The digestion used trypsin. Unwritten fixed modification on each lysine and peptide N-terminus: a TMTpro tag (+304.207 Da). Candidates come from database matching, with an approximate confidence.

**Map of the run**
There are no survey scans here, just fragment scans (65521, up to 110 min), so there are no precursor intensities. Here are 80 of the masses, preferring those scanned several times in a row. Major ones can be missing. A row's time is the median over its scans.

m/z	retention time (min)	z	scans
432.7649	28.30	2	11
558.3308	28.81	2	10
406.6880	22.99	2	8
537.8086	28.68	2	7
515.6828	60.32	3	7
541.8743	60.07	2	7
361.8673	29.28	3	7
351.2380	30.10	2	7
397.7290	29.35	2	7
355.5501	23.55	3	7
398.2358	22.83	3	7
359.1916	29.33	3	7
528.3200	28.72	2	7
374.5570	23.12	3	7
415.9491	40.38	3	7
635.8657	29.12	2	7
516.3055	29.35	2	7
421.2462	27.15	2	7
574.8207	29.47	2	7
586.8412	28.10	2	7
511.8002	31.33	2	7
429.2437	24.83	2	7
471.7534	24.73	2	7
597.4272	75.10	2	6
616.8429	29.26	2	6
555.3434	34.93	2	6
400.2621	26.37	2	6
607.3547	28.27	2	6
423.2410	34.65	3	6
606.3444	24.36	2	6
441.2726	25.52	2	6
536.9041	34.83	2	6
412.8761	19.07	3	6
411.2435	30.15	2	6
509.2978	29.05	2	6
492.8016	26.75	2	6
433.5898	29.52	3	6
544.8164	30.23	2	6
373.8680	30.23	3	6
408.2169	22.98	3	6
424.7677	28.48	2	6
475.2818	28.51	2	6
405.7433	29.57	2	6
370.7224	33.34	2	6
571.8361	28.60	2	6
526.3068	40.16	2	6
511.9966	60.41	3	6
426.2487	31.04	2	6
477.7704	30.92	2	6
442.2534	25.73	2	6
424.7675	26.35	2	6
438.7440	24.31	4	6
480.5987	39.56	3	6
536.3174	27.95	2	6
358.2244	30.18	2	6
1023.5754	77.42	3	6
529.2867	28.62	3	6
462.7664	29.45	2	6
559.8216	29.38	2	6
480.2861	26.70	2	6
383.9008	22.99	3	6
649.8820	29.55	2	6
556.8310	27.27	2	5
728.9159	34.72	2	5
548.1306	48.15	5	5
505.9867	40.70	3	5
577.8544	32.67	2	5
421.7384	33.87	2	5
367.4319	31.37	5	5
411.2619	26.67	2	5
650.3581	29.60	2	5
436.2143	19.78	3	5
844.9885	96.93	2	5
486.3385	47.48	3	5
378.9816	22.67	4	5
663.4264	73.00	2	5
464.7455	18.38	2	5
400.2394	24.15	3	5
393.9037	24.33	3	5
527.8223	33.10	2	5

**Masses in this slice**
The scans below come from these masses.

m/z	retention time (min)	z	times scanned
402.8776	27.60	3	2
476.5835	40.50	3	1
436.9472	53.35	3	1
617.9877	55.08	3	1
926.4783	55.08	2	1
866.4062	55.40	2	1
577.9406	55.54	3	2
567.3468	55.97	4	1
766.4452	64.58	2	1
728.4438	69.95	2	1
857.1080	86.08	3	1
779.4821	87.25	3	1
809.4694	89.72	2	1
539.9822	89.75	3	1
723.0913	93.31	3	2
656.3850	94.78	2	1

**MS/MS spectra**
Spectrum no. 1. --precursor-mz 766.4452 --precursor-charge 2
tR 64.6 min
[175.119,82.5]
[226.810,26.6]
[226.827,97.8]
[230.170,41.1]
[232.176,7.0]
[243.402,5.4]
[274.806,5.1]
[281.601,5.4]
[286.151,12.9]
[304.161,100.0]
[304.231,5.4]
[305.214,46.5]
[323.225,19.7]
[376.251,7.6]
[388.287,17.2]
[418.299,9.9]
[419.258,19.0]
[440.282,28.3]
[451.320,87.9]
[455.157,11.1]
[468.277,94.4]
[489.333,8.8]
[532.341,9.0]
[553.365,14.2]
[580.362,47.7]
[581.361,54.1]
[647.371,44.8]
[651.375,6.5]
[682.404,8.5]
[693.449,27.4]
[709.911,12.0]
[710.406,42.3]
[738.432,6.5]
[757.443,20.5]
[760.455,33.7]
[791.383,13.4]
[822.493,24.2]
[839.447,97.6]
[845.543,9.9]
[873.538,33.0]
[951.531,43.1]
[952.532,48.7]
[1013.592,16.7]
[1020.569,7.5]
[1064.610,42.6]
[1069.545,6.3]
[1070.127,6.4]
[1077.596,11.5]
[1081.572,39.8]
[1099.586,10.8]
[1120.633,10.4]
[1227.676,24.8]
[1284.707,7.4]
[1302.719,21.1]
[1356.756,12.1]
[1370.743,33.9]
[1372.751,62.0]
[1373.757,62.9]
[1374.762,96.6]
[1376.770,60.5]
Putative IDs: {"YIEEIEK": 0.99}
Interpreted peaks: 305.214 = intact tag; 440.282 = a1; 451.320 = y1; 468.277 = b1; 553.365 = a2; 580.362 = y2; 581.361 = b2; 682.404 = a3; 693.449 = y3; 710.406 = b3; 757.443 = prec-18^2; 822.493 = y4; 839.447 = b4; 951.531 = y5; 952.532 = b5; 1064.610 = y6; 1081.572 = b6

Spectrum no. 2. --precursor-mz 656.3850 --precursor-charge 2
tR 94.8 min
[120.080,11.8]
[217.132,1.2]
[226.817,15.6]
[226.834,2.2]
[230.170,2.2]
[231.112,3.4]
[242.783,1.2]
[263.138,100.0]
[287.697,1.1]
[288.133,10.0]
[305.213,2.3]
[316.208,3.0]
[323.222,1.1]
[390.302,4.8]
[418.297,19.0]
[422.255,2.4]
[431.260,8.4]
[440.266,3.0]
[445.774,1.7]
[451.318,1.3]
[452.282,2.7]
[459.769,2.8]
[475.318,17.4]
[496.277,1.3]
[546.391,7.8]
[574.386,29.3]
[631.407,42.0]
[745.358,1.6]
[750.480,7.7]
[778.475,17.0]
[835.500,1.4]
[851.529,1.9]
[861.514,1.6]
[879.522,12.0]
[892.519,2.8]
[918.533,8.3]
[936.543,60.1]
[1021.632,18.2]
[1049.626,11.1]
Putative IDs: {"LGVGFTGLPF": 0.99}
Interpreted peaks: 120.080 = F immonium; 263.138 = y2; 305.213 = intact tag; 390.302 = a1; 418.297 = b1; 475.318 = b2; 546.391 = a3; 574.386 = b3; 631.407 = b4; 750.480 = a5; 778.475 = b5; 851.529 = a6; 861.514 = b6-18; 879.522 = b6; 918.533 = b7-18; 936.543 = b7; 1021.632 = a8; 1049.626 = b8

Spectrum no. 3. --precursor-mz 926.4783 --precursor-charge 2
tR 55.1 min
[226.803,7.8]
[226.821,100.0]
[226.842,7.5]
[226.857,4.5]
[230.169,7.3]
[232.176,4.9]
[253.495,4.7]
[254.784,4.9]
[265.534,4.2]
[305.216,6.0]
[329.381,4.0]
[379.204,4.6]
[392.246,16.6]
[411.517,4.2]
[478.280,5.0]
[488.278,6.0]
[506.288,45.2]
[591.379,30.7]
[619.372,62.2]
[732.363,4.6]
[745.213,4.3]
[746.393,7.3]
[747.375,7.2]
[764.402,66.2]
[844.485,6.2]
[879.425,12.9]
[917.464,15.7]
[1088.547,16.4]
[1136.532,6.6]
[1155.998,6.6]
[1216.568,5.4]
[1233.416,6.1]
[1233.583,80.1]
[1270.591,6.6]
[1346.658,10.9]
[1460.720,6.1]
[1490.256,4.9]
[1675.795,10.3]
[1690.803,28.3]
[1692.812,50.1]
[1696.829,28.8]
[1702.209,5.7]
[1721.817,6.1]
Putative IDs: {"SNLPGAEDQGTVGFR": 0.99}
Interpreted peaks: 305.216 = intact tag; 379.204 = y3; 392.246 = b1; 478.280 = y4; 488.278 = b2-18; 506.288 = b2; 591.379 = a3; 619.372 = b3; 746.393 = y7-18; 747.375 = y7-17; 764.402 = y7; 844.485 = b6; 879.425 = y8; 917.464 = prec-18^2; 1088.547 = b8; 1136.532 = y11; 1216.568 = y12-17; 1233.583 = y12; 1346.658 = y13; 1460.720 = y14

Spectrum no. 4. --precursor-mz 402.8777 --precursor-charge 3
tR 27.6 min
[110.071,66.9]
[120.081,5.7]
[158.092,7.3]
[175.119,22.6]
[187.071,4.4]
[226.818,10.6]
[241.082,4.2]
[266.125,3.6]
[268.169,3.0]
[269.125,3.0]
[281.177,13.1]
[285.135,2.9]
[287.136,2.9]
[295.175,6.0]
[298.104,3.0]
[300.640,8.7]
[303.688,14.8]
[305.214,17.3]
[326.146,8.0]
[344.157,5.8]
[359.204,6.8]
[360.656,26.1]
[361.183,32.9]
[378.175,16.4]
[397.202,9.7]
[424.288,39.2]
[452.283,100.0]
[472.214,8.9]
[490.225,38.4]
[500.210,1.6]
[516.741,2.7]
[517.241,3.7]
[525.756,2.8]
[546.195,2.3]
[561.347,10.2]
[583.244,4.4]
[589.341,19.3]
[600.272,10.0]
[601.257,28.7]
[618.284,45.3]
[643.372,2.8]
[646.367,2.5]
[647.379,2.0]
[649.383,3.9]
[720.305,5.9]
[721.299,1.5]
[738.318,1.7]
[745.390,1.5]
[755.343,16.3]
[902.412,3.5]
Putative IDs: {"FHQEGER": 0.99}
Interpreted peaks: 110.071 = H immonium; 120.081 = F immonium; 158.092 = y1-17; 175.119 = y1; 187.071 = int(EG); 266.125 = int(HQ); 287.136 = y2-17; 295.175 = b2^2; 300.640 = y5-18^2; 305.214 = intact tag; 344.157 = y3-17; 359.204 = b3^2; 361.183 = y3; 378.175 = y6^2; 397.202 = prec-17^3; 424.288 = a1; 452.283 = b1; 472.214 = y4-18; 490.225 = y4; 561.347 = a2; 589.341 = b2; 600.272 = y5-18; 601.257 = y5-17; 618.284 = y5; 738.318 = y6-17; 755.343 = y6

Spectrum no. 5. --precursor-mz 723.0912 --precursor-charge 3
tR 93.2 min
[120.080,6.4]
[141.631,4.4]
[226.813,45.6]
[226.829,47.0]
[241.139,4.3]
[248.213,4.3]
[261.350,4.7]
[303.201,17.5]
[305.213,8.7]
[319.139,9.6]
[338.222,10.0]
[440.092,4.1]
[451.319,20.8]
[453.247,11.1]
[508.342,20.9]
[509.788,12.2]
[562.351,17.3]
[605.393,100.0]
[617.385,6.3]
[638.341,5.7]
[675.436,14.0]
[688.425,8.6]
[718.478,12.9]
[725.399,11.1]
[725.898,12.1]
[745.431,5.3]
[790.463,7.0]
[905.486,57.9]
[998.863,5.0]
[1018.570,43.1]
Putative IDs: {"SLGLDDLIGNFLPGK": 0.99}
Interpreted peaks: 120.080 = F immonium; 303.201 = y3^2; 305.213 = intact tag; 319.139 = int(GNF); 451.319 = y1; 508.342 = y2; 562.351 = b3; 605.393 = y3; 675.436 = b4; 718.478 = y4; 790.463 = b5; 905.486 = b6; 1018.570 = b7

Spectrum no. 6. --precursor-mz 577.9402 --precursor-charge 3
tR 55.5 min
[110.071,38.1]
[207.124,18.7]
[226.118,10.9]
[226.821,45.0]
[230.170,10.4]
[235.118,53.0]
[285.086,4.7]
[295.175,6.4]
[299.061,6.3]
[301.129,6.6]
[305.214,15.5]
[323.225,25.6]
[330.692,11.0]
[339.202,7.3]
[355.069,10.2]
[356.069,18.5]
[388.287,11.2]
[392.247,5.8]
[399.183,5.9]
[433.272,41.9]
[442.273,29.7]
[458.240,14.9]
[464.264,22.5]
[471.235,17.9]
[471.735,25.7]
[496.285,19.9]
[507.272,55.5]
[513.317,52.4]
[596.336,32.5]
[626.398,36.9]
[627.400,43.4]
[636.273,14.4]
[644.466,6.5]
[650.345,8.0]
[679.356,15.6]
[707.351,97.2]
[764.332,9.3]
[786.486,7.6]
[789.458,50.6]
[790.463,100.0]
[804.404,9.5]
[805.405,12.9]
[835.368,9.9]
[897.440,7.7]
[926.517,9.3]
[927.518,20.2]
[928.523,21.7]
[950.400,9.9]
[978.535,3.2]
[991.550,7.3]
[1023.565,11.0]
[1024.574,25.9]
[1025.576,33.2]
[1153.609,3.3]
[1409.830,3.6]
Putative IDs: {"QYWDAQNMTDR": 0.90}
Interpreted peaks: 305.214 = intact tag; 433.272 = b1; 596.336 = b2; 636.273 = y5; 764.332 = y6; 835.368 = y7; 897.440 = b4; 950.400 = y8
Another precursor seems to contribute: SDAEPHYLPQLR/3 at m/z 577.31, with 507.272 = b2; 513.317 = y4; 626.398 = y5; 707.351 = b4; 789.458 = y6; 804.404 = b5; 926.517 = y7; 1023.565 = y8

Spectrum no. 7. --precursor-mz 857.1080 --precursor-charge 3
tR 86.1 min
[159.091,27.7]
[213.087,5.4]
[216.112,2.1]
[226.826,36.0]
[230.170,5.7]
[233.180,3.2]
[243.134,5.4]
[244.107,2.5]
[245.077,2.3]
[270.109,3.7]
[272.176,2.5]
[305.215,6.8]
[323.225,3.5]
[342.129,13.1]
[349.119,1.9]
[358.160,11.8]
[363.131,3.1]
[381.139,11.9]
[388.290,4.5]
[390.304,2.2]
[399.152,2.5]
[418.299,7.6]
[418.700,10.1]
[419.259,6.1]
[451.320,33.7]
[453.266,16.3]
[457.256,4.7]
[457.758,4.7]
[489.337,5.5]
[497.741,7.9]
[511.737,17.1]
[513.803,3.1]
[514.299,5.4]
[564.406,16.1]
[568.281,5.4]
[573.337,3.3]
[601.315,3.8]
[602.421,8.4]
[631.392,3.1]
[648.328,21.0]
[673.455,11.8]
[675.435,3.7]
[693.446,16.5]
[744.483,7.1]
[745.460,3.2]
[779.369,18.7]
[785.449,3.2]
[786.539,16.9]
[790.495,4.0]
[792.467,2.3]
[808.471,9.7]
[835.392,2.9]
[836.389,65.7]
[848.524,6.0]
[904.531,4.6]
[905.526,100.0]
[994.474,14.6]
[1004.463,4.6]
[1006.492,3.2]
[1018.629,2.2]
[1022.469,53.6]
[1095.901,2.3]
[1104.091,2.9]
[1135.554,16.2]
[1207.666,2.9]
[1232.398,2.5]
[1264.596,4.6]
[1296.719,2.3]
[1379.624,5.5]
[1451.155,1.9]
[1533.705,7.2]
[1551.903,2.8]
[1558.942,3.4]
Putative IDs: {"NGGDMGWLEDATIPDELK": 0.99}
Interpreted peaks: 159.091 = W immonium; 213.087 = int(PD); 216.112 = int(GW-28); 243.134 = int(LE); 244.107 = int(GW); 245.077 = int(ED); 305.215 = intact tag; 342.129 = int(PDE); 358.160 = int(LED); 419.259 = b1; 451.320 = y1; 453.266 = y5^2; 564.406 = y2; 648.328 = b4; 675.435 = y3-18; 693.446 = y3; 779.369 = b5; 808.471 = y4; 836.389 = b6; 905.526 = y5; 994.474 = a7; 1004.463 = b7-18; 1022.469 = b7; 1135.554 = b8; 1264.596 = b9; 1379.624 = b10; 1533.705 = b12-18

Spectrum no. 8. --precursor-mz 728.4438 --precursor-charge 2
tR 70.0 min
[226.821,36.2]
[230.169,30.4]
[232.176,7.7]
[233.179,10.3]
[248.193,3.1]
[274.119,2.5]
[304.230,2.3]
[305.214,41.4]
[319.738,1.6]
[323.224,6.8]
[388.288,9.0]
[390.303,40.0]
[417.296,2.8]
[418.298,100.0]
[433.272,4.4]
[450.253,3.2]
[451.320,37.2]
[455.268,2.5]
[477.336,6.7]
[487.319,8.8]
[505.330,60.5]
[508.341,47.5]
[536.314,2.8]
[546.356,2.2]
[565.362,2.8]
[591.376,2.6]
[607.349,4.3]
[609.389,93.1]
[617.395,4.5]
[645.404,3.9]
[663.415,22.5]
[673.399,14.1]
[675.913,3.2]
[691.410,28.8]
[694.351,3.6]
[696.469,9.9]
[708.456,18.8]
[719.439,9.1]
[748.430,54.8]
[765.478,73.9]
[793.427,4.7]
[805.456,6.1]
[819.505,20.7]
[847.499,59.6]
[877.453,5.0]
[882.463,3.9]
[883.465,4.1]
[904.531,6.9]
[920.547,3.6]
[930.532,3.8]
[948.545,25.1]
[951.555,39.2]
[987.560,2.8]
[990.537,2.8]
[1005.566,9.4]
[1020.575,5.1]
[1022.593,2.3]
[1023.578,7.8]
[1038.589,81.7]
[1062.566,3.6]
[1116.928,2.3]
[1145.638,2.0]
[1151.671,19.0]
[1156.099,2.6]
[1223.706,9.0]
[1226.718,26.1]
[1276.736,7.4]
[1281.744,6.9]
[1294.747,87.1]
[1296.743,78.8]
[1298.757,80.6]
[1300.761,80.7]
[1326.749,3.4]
Putative IDs: {"LSWGVTGK": 0.99}
Interpreted peaks: 274.119 = int(SW); 305.214 = intact tag; 390.303 = a1; 418.298 = b1; 451.320 = y1; 477.336 = a2; 487.319 = b2-18; 505.330 = b2; 508.341 = y2; 591.376 = y3-18; 609.389 = y3; 663.415 = a3; 673.399 = b3-18; 691.410 = b3; 708.456 = y4; 719.439 = prec-18^2; 748.430 = b4; 765.478 = y5; 819.505 = a5; 847.499 = b5; 920.547 = a6; 930.532 = b6-18; 948.545 = b6; 951.555 = y6; 987.560 = b7-18; 1005.566 = b7; 1020.575 = y7-18; 1038.589 = y7

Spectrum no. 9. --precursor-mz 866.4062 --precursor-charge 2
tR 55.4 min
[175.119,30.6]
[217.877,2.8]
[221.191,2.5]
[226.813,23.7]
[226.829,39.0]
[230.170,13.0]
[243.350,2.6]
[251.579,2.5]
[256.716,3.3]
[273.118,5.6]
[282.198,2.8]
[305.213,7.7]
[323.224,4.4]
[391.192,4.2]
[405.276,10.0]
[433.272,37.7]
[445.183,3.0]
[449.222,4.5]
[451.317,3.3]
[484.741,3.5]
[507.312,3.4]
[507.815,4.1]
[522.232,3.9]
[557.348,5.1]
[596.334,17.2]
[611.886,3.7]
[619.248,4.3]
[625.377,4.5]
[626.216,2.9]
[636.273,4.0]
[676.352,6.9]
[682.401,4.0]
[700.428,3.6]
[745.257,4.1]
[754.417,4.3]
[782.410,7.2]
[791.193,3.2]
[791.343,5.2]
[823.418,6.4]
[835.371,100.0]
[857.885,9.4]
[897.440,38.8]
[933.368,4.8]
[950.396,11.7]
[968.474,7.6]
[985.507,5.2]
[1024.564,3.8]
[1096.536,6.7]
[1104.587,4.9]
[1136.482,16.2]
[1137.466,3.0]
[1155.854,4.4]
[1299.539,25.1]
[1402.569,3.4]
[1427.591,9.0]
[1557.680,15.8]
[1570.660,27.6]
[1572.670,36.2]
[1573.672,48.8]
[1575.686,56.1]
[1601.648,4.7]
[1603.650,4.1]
The same neutral mass as scan 6, at another charge and at about the same time. Shared peaks include scan 6's b1, b2, b4, y5, y7 and y8.
Putative IDs: {"QYWDAQNMTDR": 0.99}
Interpreted peaks: 175.119 = y1; 273.118 = y2-17; 305.213 = intact tag; 391.192 = y3; 405.276 = a1; 433.272 = b1; 445.183 = int(AQNM); 522.232 = y4; 596.334 = b2; 619.248 = y5-17; 636.273 = y5; 754.417 = a3; 782.410 = b3; 835.371 = y7; 857.885 = prec-17^2; 897.440 = b4; 933.368 = y8-17; 950.396 = y8; 968.474 = b5; 1096.536 = b6; 1136.482 = y9; 1299.539 = y10; 1557.680 = b10

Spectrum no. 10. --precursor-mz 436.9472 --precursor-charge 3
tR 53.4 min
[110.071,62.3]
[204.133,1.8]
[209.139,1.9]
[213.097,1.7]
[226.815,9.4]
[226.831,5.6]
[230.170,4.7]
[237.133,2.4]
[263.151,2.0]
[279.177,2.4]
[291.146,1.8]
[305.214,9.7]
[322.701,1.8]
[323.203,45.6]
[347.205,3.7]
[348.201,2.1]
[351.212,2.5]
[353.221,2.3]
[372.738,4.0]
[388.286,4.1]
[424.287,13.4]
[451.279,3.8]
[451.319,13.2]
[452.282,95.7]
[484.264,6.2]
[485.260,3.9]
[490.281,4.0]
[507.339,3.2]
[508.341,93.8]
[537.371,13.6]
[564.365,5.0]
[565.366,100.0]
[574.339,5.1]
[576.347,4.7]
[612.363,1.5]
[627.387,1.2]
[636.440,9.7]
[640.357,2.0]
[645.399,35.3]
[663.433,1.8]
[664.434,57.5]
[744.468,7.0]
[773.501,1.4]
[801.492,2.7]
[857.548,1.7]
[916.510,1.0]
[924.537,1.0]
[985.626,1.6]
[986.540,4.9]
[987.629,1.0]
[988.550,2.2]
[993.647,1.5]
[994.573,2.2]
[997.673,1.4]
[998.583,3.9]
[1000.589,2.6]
Putative IDs: no reliable match

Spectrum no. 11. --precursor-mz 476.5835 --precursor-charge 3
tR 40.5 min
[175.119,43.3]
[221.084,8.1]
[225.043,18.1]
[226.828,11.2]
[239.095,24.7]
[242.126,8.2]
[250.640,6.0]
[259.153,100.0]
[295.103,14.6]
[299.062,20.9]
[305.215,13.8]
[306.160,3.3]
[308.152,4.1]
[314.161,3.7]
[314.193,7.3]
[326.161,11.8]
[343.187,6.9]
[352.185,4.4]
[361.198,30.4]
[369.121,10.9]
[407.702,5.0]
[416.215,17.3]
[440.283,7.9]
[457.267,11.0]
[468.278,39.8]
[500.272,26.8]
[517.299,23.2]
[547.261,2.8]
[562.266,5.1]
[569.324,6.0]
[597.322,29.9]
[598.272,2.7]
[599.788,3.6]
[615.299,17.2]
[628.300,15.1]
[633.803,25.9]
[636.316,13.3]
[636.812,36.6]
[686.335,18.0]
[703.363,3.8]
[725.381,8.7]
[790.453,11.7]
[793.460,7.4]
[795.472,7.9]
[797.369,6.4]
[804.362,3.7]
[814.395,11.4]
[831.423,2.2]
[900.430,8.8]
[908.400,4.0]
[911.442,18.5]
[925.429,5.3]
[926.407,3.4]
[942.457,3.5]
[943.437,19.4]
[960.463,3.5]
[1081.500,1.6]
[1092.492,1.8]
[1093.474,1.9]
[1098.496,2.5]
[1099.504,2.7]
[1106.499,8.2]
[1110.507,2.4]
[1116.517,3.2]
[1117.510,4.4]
Putative IDs: {"YEQADWRR": 0.99}
Interpreted peaks: 175.119 = y1; 250.640 = y3-17^2; 259.153 = y3^2; 305.215 = intact tag; 308.152 = y4-17^2; 314.193 = y2-17; 343.187 = int(WR); 352.185 = y5^2; 407.702 = y6-17^2; 416.215 = y6^2; 440.283 = a1; 468.278 = b1; 500.272 = y3-17; 517.299 = y3; 569.324 = a2; 597.322 = b2; 615.299 = y4-17; 686.335 = y5-17; 703.363 = y5; 725.381 = b3; 814.395 = y6-17; 831.423 = y6; 911.442 = b5; 942.457 = y7-18; 943.437 = y7-17; 960.463 = y7

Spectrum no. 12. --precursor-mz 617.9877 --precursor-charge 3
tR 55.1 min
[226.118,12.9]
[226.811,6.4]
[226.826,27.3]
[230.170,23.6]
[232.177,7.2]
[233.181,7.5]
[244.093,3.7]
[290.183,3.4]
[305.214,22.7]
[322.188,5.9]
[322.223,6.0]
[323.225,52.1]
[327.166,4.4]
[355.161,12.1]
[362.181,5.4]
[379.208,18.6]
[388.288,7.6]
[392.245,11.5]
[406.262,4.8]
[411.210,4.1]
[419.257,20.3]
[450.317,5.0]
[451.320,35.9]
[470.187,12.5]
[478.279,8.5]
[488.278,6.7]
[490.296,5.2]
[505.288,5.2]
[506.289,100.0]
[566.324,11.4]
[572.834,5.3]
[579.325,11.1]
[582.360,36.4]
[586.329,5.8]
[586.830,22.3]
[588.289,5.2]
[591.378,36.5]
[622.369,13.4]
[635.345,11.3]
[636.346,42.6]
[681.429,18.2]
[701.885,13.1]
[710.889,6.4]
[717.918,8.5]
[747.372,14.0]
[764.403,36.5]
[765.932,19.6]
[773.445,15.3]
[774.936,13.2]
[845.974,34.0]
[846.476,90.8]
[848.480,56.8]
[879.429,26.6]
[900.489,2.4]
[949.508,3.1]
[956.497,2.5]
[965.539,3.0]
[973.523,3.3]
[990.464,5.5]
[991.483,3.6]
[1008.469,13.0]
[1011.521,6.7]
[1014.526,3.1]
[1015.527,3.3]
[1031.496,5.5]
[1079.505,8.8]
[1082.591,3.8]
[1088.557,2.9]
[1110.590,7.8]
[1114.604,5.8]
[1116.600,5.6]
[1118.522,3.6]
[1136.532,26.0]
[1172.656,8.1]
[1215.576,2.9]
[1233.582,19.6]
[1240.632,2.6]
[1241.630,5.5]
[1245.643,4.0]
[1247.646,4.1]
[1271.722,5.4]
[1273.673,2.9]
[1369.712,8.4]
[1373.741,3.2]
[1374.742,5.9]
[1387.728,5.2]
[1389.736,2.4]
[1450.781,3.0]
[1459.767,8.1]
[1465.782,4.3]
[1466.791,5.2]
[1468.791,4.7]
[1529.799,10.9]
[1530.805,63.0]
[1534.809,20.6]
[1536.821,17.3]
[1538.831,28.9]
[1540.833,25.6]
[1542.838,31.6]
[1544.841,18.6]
Same neutral mass as scan 3, in a different charge state and at about the same time. Shared peaks include that scan's b2, b8, y3, y4, y7, y8, y11 and y12.
Putative IDs: {"SNLPGAEDQGTVGFR": 0.99}
Interpreted peaks: 226.118 = int(PGA); 305.214 = intact tag; 322.188 = y2; 355.161 = int(PGAE); 362.181 = y3-17; 379.208 = y3; 392.245 = b1; 470.187 = int(PGAED); 478.279 = y4; 488.278 = b2-18; 506.289 = b2; 579.325 = y5; 591.378 = a3; 636.346 = y6; 747.372 = y7-17; 764.403 = y7; 773.445 = b5; 879.429 = y8; 956.497 = b7-17; 973.523 = b7; 990.464 = y9-18; 1008.469 = y9; 1079.505 = y10; 1088.557 = b8; 1118.522 = y11-18; 1136.532 = y11; 1215.576 = y12-18; 1233.582 = y12

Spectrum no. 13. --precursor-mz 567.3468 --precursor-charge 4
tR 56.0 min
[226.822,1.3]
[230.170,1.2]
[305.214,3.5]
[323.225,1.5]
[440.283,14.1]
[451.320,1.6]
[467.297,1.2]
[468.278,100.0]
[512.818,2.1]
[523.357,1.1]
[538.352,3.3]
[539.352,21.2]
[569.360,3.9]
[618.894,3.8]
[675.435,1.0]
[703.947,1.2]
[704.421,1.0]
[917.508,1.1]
Putative IDs: not identified

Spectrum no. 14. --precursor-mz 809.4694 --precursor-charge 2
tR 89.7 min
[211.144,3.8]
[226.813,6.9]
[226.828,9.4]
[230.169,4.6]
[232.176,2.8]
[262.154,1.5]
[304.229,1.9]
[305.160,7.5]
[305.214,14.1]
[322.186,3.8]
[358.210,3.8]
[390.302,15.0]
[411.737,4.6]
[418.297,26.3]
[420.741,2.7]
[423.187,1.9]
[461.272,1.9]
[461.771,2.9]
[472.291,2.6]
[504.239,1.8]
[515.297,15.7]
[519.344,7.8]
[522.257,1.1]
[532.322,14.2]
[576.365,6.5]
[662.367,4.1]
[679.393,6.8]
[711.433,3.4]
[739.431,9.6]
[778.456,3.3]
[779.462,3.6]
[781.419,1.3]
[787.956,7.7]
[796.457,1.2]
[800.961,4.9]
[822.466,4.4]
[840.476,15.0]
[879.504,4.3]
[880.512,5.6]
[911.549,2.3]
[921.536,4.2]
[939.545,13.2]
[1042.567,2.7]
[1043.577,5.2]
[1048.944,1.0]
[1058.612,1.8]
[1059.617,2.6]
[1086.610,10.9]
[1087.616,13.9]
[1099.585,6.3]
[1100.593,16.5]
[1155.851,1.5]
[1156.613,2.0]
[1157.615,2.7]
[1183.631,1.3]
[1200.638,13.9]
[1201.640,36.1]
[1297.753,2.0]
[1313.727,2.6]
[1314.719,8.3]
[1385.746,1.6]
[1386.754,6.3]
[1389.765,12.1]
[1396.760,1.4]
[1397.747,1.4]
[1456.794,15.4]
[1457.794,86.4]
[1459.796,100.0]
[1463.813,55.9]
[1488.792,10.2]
Putative IDs: {"LTGYTVFPIFR": 0.99}
Interpreted peaks: 305.160 = y2-17; 305.214 = intact tag; 322.186 = y2; 358.210 = int(FPI); 390.302 = a1; 418.297 = b1; 423.187 = int(TGYT); 515.297 = y4-17; 519.344 = b2; 532.322 = y4; 576.365 = b3; 662.367 = y5-17; 679.393 = y5; 711.433 = a4; 739.431 = b4; 778.456 = y6; 800.961 = prec-17^2; 822.466 = b5-18; 840.476 = b5; 879.504 = y7; 911.549 = a6; 921.536 = b6-18; 939.545 = b6; 1042.567 = y8; 1058.612 = a7; 1086.610 = b7; 1087.616 = b7+i; 1099.585 = y9; 1200.638 = y10

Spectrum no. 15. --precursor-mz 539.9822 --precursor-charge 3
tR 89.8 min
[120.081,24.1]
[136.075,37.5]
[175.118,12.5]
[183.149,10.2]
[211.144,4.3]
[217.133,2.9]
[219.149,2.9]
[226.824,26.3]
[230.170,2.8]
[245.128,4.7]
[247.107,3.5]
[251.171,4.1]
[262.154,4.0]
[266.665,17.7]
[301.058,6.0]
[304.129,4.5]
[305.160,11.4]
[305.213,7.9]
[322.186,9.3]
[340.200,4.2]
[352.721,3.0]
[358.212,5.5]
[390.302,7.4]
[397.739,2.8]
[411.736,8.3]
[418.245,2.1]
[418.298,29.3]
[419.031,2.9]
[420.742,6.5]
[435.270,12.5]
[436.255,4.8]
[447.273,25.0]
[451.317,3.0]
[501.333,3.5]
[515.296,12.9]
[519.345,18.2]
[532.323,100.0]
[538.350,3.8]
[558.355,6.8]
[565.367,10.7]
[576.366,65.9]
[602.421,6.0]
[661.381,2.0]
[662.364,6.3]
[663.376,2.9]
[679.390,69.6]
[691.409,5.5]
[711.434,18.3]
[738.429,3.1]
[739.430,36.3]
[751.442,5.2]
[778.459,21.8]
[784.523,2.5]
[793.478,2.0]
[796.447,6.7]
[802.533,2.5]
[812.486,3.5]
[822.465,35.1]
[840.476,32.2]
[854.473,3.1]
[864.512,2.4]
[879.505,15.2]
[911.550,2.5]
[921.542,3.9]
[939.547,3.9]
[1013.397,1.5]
The same neutral mass as scan 14, in a different charge state and at about the same time. The peaks in common include that scan's b4, b5, b6, y2, y4, y5, y6 and y7.
Putative IDs: {"LTGYTVFPIFR": 0.99}
Interpreted peaks: 120.081 = F immonium; 136.075 = Y immonium; 175.118 = y1; 183.149 = int(PI-28); 211.144 = int(PI); 217.133 = int(FP-28); 245.128 = int(FP); 266.665 = y4^2; 305.160 = y2-17; 305.213 = intact tag; 322.186 = y2; 340.200 = y5^2; 358.212 = int(FPI); 390.302 = a1; 418.245 = y3-17; 418.298 = b1; 435.270 = y3; 501.333 = b2-18; 515.296 = y4-17; 519.345 = b2; 532.323 = y4; 558.355 = b3-18; 576.366 = b3; 662.364 = y5-17; 679.390 = y5; 711.434 = a4; 739.430 = b4; 778.459 = y6; 812.486 = a5; 822.465 = b5-18; 840.476 = b5; 879.505 = y7; 911.550 = a6; 921.542 = b6-18; 939.547 = b6

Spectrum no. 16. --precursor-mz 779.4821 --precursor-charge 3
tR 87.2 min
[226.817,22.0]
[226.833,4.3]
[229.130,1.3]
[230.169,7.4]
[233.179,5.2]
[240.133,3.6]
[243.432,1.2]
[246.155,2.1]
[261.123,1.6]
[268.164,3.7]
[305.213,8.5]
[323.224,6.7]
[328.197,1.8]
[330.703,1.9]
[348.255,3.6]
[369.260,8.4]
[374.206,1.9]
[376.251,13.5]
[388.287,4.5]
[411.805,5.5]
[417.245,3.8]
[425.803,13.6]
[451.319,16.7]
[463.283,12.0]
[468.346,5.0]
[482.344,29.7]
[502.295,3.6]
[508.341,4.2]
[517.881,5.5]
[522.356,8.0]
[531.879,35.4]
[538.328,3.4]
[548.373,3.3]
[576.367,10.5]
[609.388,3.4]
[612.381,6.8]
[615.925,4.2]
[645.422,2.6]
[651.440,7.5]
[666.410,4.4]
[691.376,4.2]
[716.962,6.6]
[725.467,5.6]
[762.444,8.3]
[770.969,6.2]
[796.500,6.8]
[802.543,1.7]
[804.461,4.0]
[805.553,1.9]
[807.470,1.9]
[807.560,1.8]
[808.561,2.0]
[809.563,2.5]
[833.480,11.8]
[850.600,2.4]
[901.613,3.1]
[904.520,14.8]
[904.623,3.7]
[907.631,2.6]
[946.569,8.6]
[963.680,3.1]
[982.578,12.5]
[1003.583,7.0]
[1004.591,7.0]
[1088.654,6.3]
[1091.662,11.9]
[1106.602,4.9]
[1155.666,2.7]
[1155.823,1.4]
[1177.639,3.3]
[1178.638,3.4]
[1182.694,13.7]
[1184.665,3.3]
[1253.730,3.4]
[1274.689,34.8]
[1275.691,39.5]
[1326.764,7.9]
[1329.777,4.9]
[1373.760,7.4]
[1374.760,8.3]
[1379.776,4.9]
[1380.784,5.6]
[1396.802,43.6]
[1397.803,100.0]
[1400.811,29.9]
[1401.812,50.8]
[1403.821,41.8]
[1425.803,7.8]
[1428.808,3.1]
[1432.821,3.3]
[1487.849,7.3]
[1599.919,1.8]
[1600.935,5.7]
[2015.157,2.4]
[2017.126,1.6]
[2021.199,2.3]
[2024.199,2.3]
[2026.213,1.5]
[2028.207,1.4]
Putative IDs: {"KIIVPAAMPYILSGVR": 0.99}
Interpreted peaks: 240.133 = int(PAA); 268.164 = int(VPA); 305.213 = intact tag; 369.260 = b1^2; 374.206 = int(PYI); 425.803 = b2^2; 482.344 = b3^2; 531.879 = b4^2; 615.925 = b6^2; 651.440 = b7^2; 716.962 = b8^2; 807.470 = y7; 850.600 = b2; 904.520 = y8; 963.680 = b3; 1106.602 = y10; 1177.639 = y11; 1178.638 = y11+i; 1274.689 = y12; 1275.691 = y12+i; 1373.760 = y13; 1374.760 = y13+i; 1599.919 = y15

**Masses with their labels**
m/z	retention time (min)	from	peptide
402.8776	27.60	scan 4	FHQEGER
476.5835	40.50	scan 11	YEQADWRR
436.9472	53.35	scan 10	no label
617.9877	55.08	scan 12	SNLPGAEDQGTVGFR
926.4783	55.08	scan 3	SNLPGAEDQGTVGFR
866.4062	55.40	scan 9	QYWDAQNMTDR
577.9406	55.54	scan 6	QYWDAQNMTDR
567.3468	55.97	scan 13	no label
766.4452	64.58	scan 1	YIEEIEK
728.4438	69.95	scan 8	LSWGVTGK
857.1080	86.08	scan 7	NGGDMGWLEDATIPDELK
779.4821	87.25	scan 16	KIIVPAAMPYILSGVR
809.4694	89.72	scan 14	LTGYTVFPIFR
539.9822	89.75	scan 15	LTGYTVFPIFR
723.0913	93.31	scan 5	SLGLDDLIGNFLPGK
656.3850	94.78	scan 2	LGVGFTGLPF